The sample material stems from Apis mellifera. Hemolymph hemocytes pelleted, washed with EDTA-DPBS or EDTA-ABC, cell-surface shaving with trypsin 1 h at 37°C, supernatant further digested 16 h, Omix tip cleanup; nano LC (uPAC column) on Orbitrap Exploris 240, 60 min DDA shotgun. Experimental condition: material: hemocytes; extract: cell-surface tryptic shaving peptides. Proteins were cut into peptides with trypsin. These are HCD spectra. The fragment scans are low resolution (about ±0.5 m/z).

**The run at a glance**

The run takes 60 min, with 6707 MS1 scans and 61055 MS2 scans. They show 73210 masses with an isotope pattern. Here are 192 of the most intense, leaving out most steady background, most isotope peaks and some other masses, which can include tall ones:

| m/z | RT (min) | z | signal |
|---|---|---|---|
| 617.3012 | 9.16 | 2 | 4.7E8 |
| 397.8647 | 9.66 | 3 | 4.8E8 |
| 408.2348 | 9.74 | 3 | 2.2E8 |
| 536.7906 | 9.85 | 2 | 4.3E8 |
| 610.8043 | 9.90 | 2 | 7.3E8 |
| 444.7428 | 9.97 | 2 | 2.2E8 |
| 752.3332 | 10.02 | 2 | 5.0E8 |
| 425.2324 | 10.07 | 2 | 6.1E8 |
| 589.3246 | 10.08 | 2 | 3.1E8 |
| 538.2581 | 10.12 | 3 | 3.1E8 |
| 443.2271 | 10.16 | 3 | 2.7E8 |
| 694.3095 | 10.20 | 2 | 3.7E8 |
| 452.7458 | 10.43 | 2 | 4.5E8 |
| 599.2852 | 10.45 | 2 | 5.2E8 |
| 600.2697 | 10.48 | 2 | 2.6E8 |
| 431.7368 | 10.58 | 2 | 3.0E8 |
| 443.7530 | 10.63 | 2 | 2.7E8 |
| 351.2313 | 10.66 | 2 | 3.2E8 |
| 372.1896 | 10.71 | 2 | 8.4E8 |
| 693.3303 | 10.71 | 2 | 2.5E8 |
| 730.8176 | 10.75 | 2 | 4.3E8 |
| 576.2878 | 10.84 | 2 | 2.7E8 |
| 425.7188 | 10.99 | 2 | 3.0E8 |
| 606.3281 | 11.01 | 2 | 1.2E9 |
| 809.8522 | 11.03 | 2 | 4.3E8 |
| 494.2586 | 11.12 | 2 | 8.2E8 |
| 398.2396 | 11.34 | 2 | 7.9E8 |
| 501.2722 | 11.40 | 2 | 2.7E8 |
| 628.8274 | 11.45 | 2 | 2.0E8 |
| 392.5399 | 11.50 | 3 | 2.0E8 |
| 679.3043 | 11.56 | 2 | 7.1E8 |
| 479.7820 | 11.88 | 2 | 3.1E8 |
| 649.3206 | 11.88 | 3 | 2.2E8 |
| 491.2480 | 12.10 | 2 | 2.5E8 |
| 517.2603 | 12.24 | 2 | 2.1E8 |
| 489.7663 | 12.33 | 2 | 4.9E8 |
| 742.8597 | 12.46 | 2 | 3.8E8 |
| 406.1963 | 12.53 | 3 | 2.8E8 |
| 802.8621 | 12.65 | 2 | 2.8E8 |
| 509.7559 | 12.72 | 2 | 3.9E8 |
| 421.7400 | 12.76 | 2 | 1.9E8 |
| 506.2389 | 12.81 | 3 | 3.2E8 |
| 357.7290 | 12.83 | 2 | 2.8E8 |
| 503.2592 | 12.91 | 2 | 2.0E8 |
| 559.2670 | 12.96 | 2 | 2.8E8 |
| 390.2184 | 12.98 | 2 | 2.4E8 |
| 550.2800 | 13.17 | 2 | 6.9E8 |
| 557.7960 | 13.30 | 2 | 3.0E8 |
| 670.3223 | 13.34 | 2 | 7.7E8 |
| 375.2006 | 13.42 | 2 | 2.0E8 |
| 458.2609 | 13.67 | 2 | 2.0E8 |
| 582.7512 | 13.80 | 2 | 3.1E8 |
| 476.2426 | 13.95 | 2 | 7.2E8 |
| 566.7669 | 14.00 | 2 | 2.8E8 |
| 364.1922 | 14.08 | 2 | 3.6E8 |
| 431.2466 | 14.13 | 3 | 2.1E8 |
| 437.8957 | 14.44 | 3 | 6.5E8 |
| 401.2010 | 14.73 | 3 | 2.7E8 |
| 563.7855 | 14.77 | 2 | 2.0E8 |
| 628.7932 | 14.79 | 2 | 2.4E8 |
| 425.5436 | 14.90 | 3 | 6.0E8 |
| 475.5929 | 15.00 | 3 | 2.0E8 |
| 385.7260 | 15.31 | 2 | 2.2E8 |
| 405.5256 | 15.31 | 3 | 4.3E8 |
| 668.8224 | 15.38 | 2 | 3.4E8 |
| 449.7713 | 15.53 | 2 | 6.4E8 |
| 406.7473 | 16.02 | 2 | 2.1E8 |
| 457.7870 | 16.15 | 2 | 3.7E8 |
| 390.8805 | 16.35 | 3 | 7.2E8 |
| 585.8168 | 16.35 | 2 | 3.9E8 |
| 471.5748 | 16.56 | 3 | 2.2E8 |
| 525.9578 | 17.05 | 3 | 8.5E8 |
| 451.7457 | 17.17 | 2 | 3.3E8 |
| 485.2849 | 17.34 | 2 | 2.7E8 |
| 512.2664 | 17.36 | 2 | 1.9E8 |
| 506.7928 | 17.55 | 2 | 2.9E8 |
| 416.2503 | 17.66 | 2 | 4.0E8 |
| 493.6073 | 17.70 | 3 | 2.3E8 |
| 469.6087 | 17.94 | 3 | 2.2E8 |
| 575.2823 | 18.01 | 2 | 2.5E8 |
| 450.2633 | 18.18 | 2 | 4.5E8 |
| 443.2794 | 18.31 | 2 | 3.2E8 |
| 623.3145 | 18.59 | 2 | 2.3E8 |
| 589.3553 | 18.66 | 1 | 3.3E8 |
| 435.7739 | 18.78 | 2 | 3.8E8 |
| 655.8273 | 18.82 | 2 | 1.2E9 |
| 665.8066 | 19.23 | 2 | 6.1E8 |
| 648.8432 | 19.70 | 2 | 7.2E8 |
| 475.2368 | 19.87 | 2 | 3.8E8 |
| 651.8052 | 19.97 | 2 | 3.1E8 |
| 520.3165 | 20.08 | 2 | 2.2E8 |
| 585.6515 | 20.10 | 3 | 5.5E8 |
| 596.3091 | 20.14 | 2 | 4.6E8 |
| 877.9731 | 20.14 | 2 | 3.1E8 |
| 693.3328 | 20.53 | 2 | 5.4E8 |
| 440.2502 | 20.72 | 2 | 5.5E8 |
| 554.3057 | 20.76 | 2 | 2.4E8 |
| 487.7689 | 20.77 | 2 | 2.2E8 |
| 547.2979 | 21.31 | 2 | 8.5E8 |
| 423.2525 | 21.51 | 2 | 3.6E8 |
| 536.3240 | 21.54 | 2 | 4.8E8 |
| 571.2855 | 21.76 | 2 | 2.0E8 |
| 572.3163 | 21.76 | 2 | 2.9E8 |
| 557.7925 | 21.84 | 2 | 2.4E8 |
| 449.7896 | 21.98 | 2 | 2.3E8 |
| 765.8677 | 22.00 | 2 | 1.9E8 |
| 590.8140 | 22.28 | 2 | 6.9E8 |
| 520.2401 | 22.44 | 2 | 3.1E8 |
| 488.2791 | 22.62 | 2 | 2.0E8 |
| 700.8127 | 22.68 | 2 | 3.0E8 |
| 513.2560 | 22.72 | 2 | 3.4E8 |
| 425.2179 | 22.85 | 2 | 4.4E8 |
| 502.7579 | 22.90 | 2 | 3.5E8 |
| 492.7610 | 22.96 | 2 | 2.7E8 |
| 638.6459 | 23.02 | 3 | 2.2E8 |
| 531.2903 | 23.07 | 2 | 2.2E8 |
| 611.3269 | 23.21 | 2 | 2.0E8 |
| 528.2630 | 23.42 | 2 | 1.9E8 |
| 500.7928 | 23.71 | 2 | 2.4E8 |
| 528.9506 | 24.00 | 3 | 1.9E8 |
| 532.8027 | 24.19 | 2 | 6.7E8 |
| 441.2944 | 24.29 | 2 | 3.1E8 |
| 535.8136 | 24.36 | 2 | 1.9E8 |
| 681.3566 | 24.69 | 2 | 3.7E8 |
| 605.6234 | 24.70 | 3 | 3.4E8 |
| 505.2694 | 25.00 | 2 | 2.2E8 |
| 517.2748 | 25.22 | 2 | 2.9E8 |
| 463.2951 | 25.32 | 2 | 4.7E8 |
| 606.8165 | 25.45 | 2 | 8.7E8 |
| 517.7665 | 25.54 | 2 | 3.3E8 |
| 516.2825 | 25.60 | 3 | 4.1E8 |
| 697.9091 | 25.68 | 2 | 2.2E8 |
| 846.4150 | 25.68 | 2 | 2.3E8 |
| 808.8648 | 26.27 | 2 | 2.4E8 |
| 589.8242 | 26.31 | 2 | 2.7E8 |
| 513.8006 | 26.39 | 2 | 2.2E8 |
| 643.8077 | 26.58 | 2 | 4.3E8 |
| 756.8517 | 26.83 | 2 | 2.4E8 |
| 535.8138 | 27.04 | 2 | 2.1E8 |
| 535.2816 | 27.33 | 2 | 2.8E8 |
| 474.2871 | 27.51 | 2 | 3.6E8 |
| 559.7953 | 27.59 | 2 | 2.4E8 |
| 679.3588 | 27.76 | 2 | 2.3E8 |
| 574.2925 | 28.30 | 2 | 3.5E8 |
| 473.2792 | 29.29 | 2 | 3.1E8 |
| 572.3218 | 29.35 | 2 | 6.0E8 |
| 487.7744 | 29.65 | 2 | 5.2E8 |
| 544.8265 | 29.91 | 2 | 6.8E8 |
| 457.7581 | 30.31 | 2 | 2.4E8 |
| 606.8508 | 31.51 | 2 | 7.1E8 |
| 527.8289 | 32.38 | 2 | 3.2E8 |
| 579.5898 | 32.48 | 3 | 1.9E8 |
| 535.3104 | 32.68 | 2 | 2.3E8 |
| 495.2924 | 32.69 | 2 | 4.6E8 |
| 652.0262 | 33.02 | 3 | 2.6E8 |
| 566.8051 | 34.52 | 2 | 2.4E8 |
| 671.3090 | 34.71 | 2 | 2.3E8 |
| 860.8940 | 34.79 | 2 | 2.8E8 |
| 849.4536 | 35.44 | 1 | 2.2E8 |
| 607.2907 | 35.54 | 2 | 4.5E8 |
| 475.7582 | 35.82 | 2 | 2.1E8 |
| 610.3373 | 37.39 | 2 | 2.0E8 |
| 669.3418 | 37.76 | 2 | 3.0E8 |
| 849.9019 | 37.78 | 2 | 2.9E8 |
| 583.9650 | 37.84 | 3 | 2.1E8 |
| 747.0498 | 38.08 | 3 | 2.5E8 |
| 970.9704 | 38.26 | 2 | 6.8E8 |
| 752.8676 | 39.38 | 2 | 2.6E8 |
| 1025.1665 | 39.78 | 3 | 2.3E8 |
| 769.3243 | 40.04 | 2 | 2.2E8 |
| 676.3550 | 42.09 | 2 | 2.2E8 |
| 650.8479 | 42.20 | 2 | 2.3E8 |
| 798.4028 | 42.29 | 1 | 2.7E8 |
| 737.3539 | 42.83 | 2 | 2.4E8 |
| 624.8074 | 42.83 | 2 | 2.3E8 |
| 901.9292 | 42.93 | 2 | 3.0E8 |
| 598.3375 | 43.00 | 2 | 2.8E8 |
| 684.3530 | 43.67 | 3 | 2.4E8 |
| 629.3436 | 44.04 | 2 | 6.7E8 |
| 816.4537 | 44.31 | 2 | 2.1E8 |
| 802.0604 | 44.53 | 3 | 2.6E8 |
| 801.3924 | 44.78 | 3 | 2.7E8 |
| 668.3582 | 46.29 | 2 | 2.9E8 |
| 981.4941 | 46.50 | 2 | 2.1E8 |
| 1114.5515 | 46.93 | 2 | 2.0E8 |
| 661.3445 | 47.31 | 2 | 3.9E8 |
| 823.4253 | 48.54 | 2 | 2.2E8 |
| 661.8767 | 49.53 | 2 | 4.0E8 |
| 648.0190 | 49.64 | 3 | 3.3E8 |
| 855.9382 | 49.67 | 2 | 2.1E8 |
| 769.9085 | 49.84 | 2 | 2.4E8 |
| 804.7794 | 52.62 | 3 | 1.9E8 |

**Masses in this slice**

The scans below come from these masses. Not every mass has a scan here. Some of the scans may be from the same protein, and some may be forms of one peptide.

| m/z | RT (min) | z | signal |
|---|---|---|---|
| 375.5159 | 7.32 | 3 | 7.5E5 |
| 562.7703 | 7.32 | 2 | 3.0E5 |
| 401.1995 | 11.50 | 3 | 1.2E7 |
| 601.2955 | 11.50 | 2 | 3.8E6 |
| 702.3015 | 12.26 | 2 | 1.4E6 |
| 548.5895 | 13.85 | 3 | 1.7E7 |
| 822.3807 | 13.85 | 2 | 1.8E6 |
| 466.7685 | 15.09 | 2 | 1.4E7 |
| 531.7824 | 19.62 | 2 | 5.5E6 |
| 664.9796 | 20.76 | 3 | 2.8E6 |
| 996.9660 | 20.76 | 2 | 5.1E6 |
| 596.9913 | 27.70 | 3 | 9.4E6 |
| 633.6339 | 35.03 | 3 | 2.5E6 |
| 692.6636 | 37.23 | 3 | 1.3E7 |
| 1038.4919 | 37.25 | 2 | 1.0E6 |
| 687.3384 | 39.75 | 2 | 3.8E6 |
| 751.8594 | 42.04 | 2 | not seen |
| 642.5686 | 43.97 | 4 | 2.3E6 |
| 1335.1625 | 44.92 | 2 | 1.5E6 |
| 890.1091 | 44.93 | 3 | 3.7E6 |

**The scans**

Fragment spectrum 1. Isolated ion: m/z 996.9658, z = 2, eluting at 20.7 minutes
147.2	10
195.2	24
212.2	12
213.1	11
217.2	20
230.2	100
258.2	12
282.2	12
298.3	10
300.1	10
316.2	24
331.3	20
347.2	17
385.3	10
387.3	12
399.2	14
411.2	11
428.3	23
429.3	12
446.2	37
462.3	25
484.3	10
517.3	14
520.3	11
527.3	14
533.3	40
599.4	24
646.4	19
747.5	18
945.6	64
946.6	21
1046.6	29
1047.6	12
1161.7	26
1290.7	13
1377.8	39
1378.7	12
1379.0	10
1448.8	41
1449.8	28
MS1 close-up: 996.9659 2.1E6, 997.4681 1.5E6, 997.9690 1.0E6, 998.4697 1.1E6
Fragment annotation: 230.2 = b2+ | 945.6 = y9+ | 1448.8 = y14+ | 533.3 = y5+ | 1377.8 = y13+ | 446.2 = b4+ | 1046.6 = y10+ | 1449.8 = y14+ isotope | 1161.7 = y11+ | 462.3 = y4+ | 599.4 = b6-NH3+ | 428.3 = b4-H2O+ | 946.6 = y9+ isotope | 331.3 = b3+ | 646.4 = y6+ | 747.5 = y7+ | 347.2 = y3+ | 527.3 = b5-H2O+ | 517.3 = a5+ | 1290.7 = y12+ | 1378.7 = y13+ isotope | 1047.6 = y10+ isotope | 212.2 = b2-H2O+ | 258.2 = y2-H2O+ | 147.2 = y1+
Putative peptide: TQTDVASEDTPTTLADAEK (confident, 99%)
From: Spectrin beta chain (LOC411744, A0A7M7GUT9)

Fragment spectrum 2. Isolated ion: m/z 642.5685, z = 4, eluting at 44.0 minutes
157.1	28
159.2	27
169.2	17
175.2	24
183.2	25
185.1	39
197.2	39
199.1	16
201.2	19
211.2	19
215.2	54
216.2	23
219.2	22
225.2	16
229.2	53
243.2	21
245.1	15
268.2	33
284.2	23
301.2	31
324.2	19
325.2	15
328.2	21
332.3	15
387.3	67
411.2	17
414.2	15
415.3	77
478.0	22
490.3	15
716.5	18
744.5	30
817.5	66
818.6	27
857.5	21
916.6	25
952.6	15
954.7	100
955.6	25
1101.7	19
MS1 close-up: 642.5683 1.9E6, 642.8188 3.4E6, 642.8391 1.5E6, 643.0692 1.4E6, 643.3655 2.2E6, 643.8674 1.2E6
Fragment annotation: 817.5 = y6+ | 215.2 = a2+ | 157.1 = y1-H2O+ | 159.2 = immonium W | 818.6 = y6+ isotope | 916.6 = y7+ | 175.2 = y1+ | 243.2 = b2+ | 324.2 = b3-H2O+ | 716.5 = y5+ | 225.2 = b2-H2O+ | 490.3 = y3+
Putative peptide: ELVAGSHELGQDYDHVTLLWER (probable, 90%)
From: Spectrin beta chain (LOC411744, A0A7M7GUT9)

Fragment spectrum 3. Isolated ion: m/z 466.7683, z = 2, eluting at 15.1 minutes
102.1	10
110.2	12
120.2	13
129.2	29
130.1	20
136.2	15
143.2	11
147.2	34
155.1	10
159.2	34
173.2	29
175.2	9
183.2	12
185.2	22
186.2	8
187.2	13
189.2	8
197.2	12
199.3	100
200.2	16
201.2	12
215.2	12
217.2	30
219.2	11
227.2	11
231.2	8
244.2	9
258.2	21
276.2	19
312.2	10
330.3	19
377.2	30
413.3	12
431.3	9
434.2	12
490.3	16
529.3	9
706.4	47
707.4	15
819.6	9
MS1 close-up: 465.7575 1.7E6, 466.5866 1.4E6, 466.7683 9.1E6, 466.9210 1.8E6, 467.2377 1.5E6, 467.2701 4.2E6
Fragment annotation: 199.3 = a2+ | 706.4 = y6+ | 147.2 = y1+ | 377.2 = y3+ | 129.2 = y1-H2O+ | 276.2 = y2+ | 490.3 = y4+ | 707.4 = y6+ isotope | 227.2 = b2+ | 819.6 = y7+
Putative peptide: LISELTEK (confident, 99%)
From: Spectrin beta chain (LOC411744, A0A7M7GUT9)

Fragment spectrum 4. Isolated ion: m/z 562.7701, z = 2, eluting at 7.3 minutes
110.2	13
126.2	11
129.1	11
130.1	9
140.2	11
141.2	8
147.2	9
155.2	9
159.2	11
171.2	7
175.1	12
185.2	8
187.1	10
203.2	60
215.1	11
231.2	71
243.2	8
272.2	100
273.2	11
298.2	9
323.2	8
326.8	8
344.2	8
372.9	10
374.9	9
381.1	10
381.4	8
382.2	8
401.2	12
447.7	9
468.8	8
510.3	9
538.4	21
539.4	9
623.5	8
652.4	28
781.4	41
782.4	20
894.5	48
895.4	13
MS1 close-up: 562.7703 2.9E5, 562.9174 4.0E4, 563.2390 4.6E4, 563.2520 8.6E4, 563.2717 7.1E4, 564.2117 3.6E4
Fragment annotation: 272.2 = y2+ | 231.2 = b2+ | 203.2 = a2+ | 894.5 = y7+ | 781.4 = y6+ | 652.4 = y5+ | 538.4 = y4+ | 782.4 = y6+ isotope | 110.2 = immonium H | 895.4 = y7+ isotope | 175.1 = y1+ | 401.2 = y3+ | 539.4 = y4+ isotope | 447.7 = y7++ | 344.2 = b3+ | 326.8 = y5++
Putative peptide: TEIENHEPR (confident, 99%)
From: Spectrin beta chain (LOC411744, A0A7M7GUT9)

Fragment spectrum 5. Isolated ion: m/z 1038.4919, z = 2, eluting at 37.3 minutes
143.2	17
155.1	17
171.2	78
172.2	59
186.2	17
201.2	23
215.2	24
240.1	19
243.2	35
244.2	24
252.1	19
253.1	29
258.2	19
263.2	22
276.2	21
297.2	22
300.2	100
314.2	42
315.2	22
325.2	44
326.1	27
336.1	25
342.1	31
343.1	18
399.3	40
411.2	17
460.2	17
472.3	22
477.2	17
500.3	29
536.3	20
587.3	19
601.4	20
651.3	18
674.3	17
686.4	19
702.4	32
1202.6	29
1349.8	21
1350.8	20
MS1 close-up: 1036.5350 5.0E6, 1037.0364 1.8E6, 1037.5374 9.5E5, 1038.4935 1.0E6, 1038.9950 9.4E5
Fragment annotation: 300.2 = b3+ | 171.2 = b2+ | 399.3 = y3+ | 702.4 = y6+ | 1202.6 = y10+ | 500.3 = y4+ | 1349.8 = y11+ | 601.4 = y5+ | 1350.8 = y11+ isotope | 143.2 = a2+
Putative peptide: VAELADQFEELETTTHDK (probable, 90%)
From: Spectrin beta chain (LOC411744, A0A7M7GUT9)

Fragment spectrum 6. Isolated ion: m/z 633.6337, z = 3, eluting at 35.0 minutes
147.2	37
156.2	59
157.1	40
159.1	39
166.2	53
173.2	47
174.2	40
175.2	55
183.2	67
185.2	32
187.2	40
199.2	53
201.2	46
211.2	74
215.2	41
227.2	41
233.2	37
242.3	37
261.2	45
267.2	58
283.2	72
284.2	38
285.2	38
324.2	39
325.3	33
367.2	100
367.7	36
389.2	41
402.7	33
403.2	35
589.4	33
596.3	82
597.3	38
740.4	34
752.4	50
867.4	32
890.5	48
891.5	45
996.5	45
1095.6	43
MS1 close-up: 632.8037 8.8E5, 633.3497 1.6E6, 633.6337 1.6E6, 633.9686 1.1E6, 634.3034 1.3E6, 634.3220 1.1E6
Fragment annotation: 367.2 = b6++ | 596.3 = b5+ | 267.2 = b2+ | 175.2 = y1+ | 752.4 = y6+ | 996.5 = y8+ | 1095.6 = y9+ | 389.2 = y3+ | 597.3 = b5+ isotope | 589.4 = y5+ | 402.7 = b7++ | 867.4 = y7+
Putative peptide: HESLEHAVEDYAETIR (confident, 99%)
From: Spectrin beta chain (LOC411744, A0A7M7GUT9)

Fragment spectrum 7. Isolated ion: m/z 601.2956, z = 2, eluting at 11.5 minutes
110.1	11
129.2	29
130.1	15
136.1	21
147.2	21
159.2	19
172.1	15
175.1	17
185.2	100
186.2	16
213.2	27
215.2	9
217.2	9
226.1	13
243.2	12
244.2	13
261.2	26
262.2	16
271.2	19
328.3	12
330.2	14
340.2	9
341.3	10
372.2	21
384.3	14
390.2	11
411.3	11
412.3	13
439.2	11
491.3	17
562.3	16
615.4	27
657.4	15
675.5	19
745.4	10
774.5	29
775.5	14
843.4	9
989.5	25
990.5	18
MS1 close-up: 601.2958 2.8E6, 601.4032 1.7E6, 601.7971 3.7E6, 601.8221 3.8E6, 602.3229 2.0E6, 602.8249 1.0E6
Fragment annotation: 185.2 = a2+ | 129.2 = y1-H2O+ | 213.2 = b2+ | 989.5 = y9+ | 147.2 = y1+ | 990.5 = y9+ isotope | 244.2 = y2-H2O+ | 328.3 = b3+ | 439.2 = b4-H2O+ | 110.1 = immonium H | 745.4 = y7+
Putative peptide: LVDEGHFAADK (confident, 99%)
From: Spectrin beta chain (LOC411744, A0A7M7GUT9)

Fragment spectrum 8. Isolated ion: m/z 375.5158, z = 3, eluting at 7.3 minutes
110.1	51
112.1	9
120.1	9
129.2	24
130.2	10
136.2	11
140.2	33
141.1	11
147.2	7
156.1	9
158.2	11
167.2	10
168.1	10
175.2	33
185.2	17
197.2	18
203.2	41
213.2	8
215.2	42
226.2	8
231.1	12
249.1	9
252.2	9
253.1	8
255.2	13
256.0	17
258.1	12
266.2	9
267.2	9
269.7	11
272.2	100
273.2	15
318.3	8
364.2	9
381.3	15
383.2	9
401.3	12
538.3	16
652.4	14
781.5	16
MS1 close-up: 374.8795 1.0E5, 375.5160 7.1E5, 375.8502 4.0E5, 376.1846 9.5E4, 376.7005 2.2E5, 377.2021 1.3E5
Same neutral mass as scan 4, in a different charge state and at about the same time. Shared peaks include scan 4's b2+, y1+, y2+, y3+, y4+, y5+ and y6+.
Fragment annotation: 272.2 = y2+ | 110.1 = immonium H | 203.2 = a2+ | 175.2 = y1+ | 538.3 = y4+ | 781.5 = y6+ | 652.4 = y5+ | 255.2 = y2-NH3+ | 231.1 = b2+ | 401.3 = y3+ | 269.7 = y4++ | 158.2 = y1-NH3+ | 383.2 = y3-H2O+ | 213.2 = b2-H2O+
Putative peptide: TEIENHEPR (confident, 99%)
From: Spectrin beta chain (LOC411744, A0A7M7GUT9)

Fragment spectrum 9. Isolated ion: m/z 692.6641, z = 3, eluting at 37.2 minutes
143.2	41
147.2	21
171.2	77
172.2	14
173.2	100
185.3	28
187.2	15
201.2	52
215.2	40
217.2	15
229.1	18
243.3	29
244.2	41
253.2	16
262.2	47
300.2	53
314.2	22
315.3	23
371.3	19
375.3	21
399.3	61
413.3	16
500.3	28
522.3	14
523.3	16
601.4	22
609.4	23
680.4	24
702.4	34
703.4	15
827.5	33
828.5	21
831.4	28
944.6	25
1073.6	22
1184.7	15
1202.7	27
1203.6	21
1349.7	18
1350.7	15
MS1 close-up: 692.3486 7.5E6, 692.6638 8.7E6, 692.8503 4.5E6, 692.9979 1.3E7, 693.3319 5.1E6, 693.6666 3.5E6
The same neutral mass as scan 5, in a different charge state and at about the same time. Shared peaks include that scan's b2+, b3+, y3+, y4+, y5+, y6+, y10+ and y11+.
Fragment annotation: 171.2 = b2+ | 399.3 = y3+ | 300.2 = b3+ | 262.2 = y2+ | 143.2 = a2+ | 244.2 = y2-H2O+ | 702.4 = y6+ | 831.4 = y7+ | 500.3 = y4+ | 1202.7 = y10+ | 944.6 = y8+ | 1073.6 = y9+ | 601.4 = y5+ | 1203.6 = y10+ isotope | 147.2 = y1+ | 1349.7 = y11+ | 413.3 = b4+ | 703.4 = y6+ isotope | 1350.7 = y11+ isotope
Putative peptide: VAELADQFEELETTTHDK (confident, 99%)
From: Spectrin beta chain (LOC411744, A0A7M7GUT9)

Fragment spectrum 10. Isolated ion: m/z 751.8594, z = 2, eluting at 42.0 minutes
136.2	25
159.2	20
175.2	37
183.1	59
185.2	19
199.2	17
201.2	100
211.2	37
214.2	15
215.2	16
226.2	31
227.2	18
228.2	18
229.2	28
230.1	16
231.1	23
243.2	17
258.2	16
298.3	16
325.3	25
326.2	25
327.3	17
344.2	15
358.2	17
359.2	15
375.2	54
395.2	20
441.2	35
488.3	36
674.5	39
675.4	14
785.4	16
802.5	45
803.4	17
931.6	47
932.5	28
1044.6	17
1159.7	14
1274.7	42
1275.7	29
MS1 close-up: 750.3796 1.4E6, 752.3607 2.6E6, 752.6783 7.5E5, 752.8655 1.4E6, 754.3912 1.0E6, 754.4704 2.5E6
Fragment annotation: 201.2 = a2+ | 375.2 = y3+ | 931.6 = y7+ | 802.5 = y6+ | 1274.7 = y10+ | 674.5 = y5+ | 175.2 = y1+ | 211.2 = b2-H2O+ | 488.3 = y4+ | 441.2 = b4-H2O+ | 1275.7 = y10+ isotope | 229.2 = b2+ | 932.5 = y7+ isotope | 159.2 = immonium W | 1044.6 = y8+ | 358.2 = y3-NH3+ | 803.4 = y6+ isotope | 785.4 = y6-NH3+ | 344.2 = b3+ | 1159.7 = y9+ | 675.4 = y5+ isotope
Putative peptide: EVDDLEQWIAER (confident, 99%)
From: Spectrin beta chain (LOC411744, A0A7M7GUT9)

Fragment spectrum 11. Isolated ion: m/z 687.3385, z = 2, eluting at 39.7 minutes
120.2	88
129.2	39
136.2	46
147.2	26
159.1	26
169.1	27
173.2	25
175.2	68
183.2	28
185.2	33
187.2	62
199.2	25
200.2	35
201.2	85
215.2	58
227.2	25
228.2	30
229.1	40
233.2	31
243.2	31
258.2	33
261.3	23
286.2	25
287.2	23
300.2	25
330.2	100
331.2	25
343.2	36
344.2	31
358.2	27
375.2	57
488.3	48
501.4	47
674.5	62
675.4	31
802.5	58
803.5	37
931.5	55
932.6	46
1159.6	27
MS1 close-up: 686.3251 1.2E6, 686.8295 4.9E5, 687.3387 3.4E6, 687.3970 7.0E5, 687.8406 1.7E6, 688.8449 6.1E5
Relative to scan 10, this peptide measures about 129.04 Da lighter. Recurring here: that scan's y1+, y3+, y4+, y5+, y6+, y7+ and y9+. Moved by the same mass: that scan's b3+ to 215.2 (b2+ here).
Fragment annotation: 330.2 = b3+ | 175.2 = y1+ | 187.2 = a2+ | 674.5 = y5+ | 215.2 = b2+ | 802.5 = y6+ | 375.2 = y3+ | 931.5 = y7+ | 488.3 = y4+ | 803.5 = y6+ isotope | 675.4 = y5+ isotope | 358.2 = y3-NH3+ | 1159.6 = y9+ | 159.1 = immonium W | 286.2 = y2-H2O+
Putative peptide: VDDLEQWIAER (confident, 99%)
From: Spectrin beta chain (LOC411744, A0A7M7GUT9)

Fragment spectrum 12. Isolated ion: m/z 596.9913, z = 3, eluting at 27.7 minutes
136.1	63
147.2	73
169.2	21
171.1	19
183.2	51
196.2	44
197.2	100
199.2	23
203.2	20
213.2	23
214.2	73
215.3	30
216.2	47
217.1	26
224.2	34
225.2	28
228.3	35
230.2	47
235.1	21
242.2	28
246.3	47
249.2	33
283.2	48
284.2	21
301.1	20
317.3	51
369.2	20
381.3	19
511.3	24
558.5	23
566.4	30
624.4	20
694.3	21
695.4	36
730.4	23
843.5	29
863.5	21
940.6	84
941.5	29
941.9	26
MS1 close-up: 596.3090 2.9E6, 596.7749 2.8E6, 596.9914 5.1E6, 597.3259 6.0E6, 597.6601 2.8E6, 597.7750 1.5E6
Fragment annotation: 940.6 = y9+ | 214.2 = a2+ | 147.2 = y1+ | 317.3 = y3+ | 246.3 = y2+ | 228.3 = y2-H2O+ | 224.2 = b2-H2O+ | 566.4 = b5-H2O+ | 941.5 = y9+ isotope | 843.5 = y8+ | 242.2 = b2+ | 730.4 = y7+ | 558.5 = y5+ | 694.3 = b6-H2O+
Putative peptide: QLINDQHPLGDQIAVK (confident, 99%)
From: Spectrin beta chain (LOC411744, A0A7M7GUT9)

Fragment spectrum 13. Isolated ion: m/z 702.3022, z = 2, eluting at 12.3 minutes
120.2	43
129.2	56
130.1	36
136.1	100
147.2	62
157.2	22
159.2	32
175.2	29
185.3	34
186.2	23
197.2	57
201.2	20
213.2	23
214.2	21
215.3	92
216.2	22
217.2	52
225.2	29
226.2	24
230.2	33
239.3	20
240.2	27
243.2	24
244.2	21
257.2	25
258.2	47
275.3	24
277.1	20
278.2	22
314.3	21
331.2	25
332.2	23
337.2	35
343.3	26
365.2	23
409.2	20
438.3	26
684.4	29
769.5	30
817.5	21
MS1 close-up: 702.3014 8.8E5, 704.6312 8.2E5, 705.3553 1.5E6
Fragment annotation: 136.1 = immonium Y | 215.3 = a2+ | 147.2 = y1+ | 129.2 = y1-H2O+ | 769.5 = y6+ | 225.2 = b2-H2O+ | 438.3 = y3+ | 257.2 = y2-H2O+ | 243.2 = b2+ | 275.3 = y2+
Putative peptide: EIDNYTDDYQK (confident, 99%)
From: Spectrin beta chain (LOC411744, A0A7M7GUT9)

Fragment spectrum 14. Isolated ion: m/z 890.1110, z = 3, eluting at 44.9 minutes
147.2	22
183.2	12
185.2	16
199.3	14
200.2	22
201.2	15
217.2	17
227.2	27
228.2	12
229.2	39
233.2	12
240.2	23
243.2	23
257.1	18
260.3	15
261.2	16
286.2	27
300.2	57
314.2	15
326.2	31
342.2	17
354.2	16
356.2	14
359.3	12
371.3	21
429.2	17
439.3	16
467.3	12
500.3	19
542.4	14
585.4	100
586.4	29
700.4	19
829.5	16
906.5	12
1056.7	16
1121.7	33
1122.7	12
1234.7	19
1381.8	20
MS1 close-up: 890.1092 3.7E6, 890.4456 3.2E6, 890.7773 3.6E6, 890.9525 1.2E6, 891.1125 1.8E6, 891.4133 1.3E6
Fragment annotation: 585.4 = y5+ | 300.2 = b3+ | 229.2 = b2+ | 586.4 = y5+ isotope | 243.2 = y2-NH3+ | 147.2 = y1+ | 700.4 = y6+ | 1056.7 = y9+ | 829.5 = y7+ | 260.3 = y2+ | 542.4 = b5+ | 359.3 = y3+
Putative peptide: LDALEMEAQNIQQQNLEDPEVIK (probable, 90%)
From: Spectrin beta chain (LOC411744, A0A7M7GUT9)

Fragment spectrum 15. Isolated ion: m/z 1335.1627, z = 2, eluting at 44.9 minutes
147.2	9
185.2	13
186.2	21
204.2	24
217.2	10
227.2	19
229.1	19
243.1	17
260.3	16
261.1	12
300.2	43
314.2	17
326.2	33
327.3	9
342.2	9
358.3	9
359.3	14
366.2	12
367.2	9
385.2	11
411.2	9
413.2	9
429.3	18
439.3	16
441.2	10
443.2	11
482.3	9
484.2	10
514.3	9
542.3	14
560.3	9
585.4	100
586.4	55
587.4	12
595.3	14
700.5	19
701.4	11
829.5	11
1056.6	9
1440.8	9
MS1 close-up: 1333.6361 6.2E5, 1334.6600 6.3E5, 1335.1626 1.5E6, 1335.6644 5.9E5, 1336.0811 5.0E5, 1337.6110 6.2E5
Fragment annotation: 585.4 = y5+ | 300.2 = b3+ | 229.1 = b2+ | 700.5 = y6+ | 243.1 = y2-NH3+ | 260.3 = y2+ | 542.3 = b5+ | 359.3 = y3+ | 829.5 = y7+ | 701.4 = y6+ isotope | 147.2 = y1+ | 342.2 = y3-NH3+ | 1056.6 = y9+ | 413.2 = b4+ | 1440.8 = y12+ | 514.3 = a5+
Putative peptide: LDALEMEAQNIQQQNLEDPEVIK as its M+1 isotope (confident, 99%)
From: Spectrin beta chain (LOC411744, A0A7M7GUT9)

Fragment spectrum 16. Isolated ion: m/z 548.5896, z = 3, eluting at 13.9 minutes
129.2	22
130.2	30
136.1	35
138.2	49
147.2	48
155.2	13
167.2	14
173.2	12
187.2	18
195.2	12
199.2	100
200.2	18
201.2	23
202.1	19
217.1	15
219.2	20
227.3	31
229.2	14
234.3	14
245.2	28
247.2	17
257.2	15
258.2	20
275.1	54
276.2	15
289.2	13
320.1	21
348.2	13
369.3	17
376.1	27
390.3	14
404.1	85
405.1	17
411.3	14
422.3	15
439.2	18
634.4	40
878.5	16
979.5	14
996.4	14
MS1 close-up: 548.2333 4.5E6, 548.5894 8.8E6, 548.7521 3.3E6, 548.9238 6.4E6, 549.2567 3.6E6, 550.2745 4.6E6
Fragment annotation: 199.2 = a2+ | 404.1 = y3-H2O+ | 275.1 = y2+ | 138.2 = y2++ | 147.2 = y1+ | 227.3 = b2+ | 130.2 = y1-NH3+ | 258.2 = y2-NH3+ | 405.1 = y3-H2O+ isotope | 257.2 = y2-H2O+ | 422.3 = y3+ | 996.4 = b9+ | 979.5 = y8+
Putative peptide: LIDEGHEDSPEFQK (confident, 99%)
From: Spectrin beta chain (LOC411744, A0A7M7GUT9)

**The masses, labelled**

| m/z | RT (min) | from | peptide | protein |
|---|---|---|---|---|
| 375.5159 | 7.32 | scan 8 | TEIENHEPR | Spectrin beta chain (A0A7M7GUT9) |
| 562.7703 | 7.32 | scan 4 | TEIENHEPR | Spectrin beta chain (A0A7M7GUT9) |
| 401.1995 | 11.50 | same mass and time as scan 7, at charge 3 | LVDEGHFAADK | Spectrin beta chain (A0A7M7GUT9) |
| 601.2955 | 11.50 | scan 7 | LVDEGHFAADK | Spectrin beta chain (A0A7M7GUT9) |
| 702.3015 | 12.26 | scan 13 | EIDNYTDDYQK | Spectrin beta chain (A0A7M7GUT9) |
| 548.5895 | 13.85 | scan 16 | LIDEGHEDSPEFQK | Spectrin beta chain (A0A7M7GUT9) |
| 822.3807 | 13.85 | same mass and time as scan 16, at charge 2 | LIDEGHEDSPEFQK | Spectrin beta chain (A0A7M7GUT9) |
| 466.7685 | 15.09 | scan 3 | LISELTEK | Spectrin beta chain (A0A7M7GUT9) |
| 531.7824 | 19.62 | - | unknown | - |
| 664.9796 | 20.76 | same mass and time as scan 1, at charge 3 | TQTDVASEDTPTTLADAEK | Spectrin beta chain (A0A7M7GUT9) |
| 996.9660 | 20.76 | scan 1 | TQTDVASEDTPTTLADAEK | Spectrin beta chain (A0A7M7GUT9) |
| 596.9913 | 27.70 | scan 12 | QLINDQHPLGDQIAVK | Spectrin beta chain (A0A7M7GUT9) |
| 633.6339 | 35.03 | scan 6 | HESLEHAVEDYAETIR | Spectrin beta chain (A0A7M7GUT9) |
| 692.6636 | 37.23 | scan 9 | VAELADQFEELETTTHDK | Spectrin beta chain (A0A7M7GUT9) |
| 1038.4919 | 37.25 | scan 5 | VAELADQFEELETTTHDK | Spectrin beta chain (A0A7M7GUT9) |
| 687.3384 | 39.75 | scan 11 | VDDLEQWIAER | Spectrin beta chain (A0A7M7GUT9) |
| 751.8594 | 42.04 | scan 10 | EVDDLEQWIAER | Spectrin beta chain (A0A7M7GUT9) |
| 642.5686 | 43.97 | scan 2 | ELVAGSHELGQDYDHVTLLWER | Spectrin beta chain (A0A7M7GUT9) |
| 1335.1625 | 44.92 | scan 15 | LDALEMEAQNIQQQNLEDPEVIK as its M+1 isotope | Spectrin beta chain (A0A7M7GUT9) |
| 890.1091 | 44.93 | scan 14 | LDALEMEAQNIQQQNLEDPEVIK | Spectrin beta chain (A0A7M7GUT9) |

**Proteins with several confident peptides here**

- Scans 1, 2, 3, 4, 5, 6, 7, 8, 9, 10, 11, 12, 13, 14, 15 and 16: 13 peptides of Spectrin beta chain (LOC411744, A0A7M7GUT9). These scans cover residues 1008-1030, 1077-1095, 1106-1116, 1233-1243, 1353-1370, 1532-1540, 1551-1572, 1633-1648, 1656-1671 and 1705-1738 of its 2401 residues.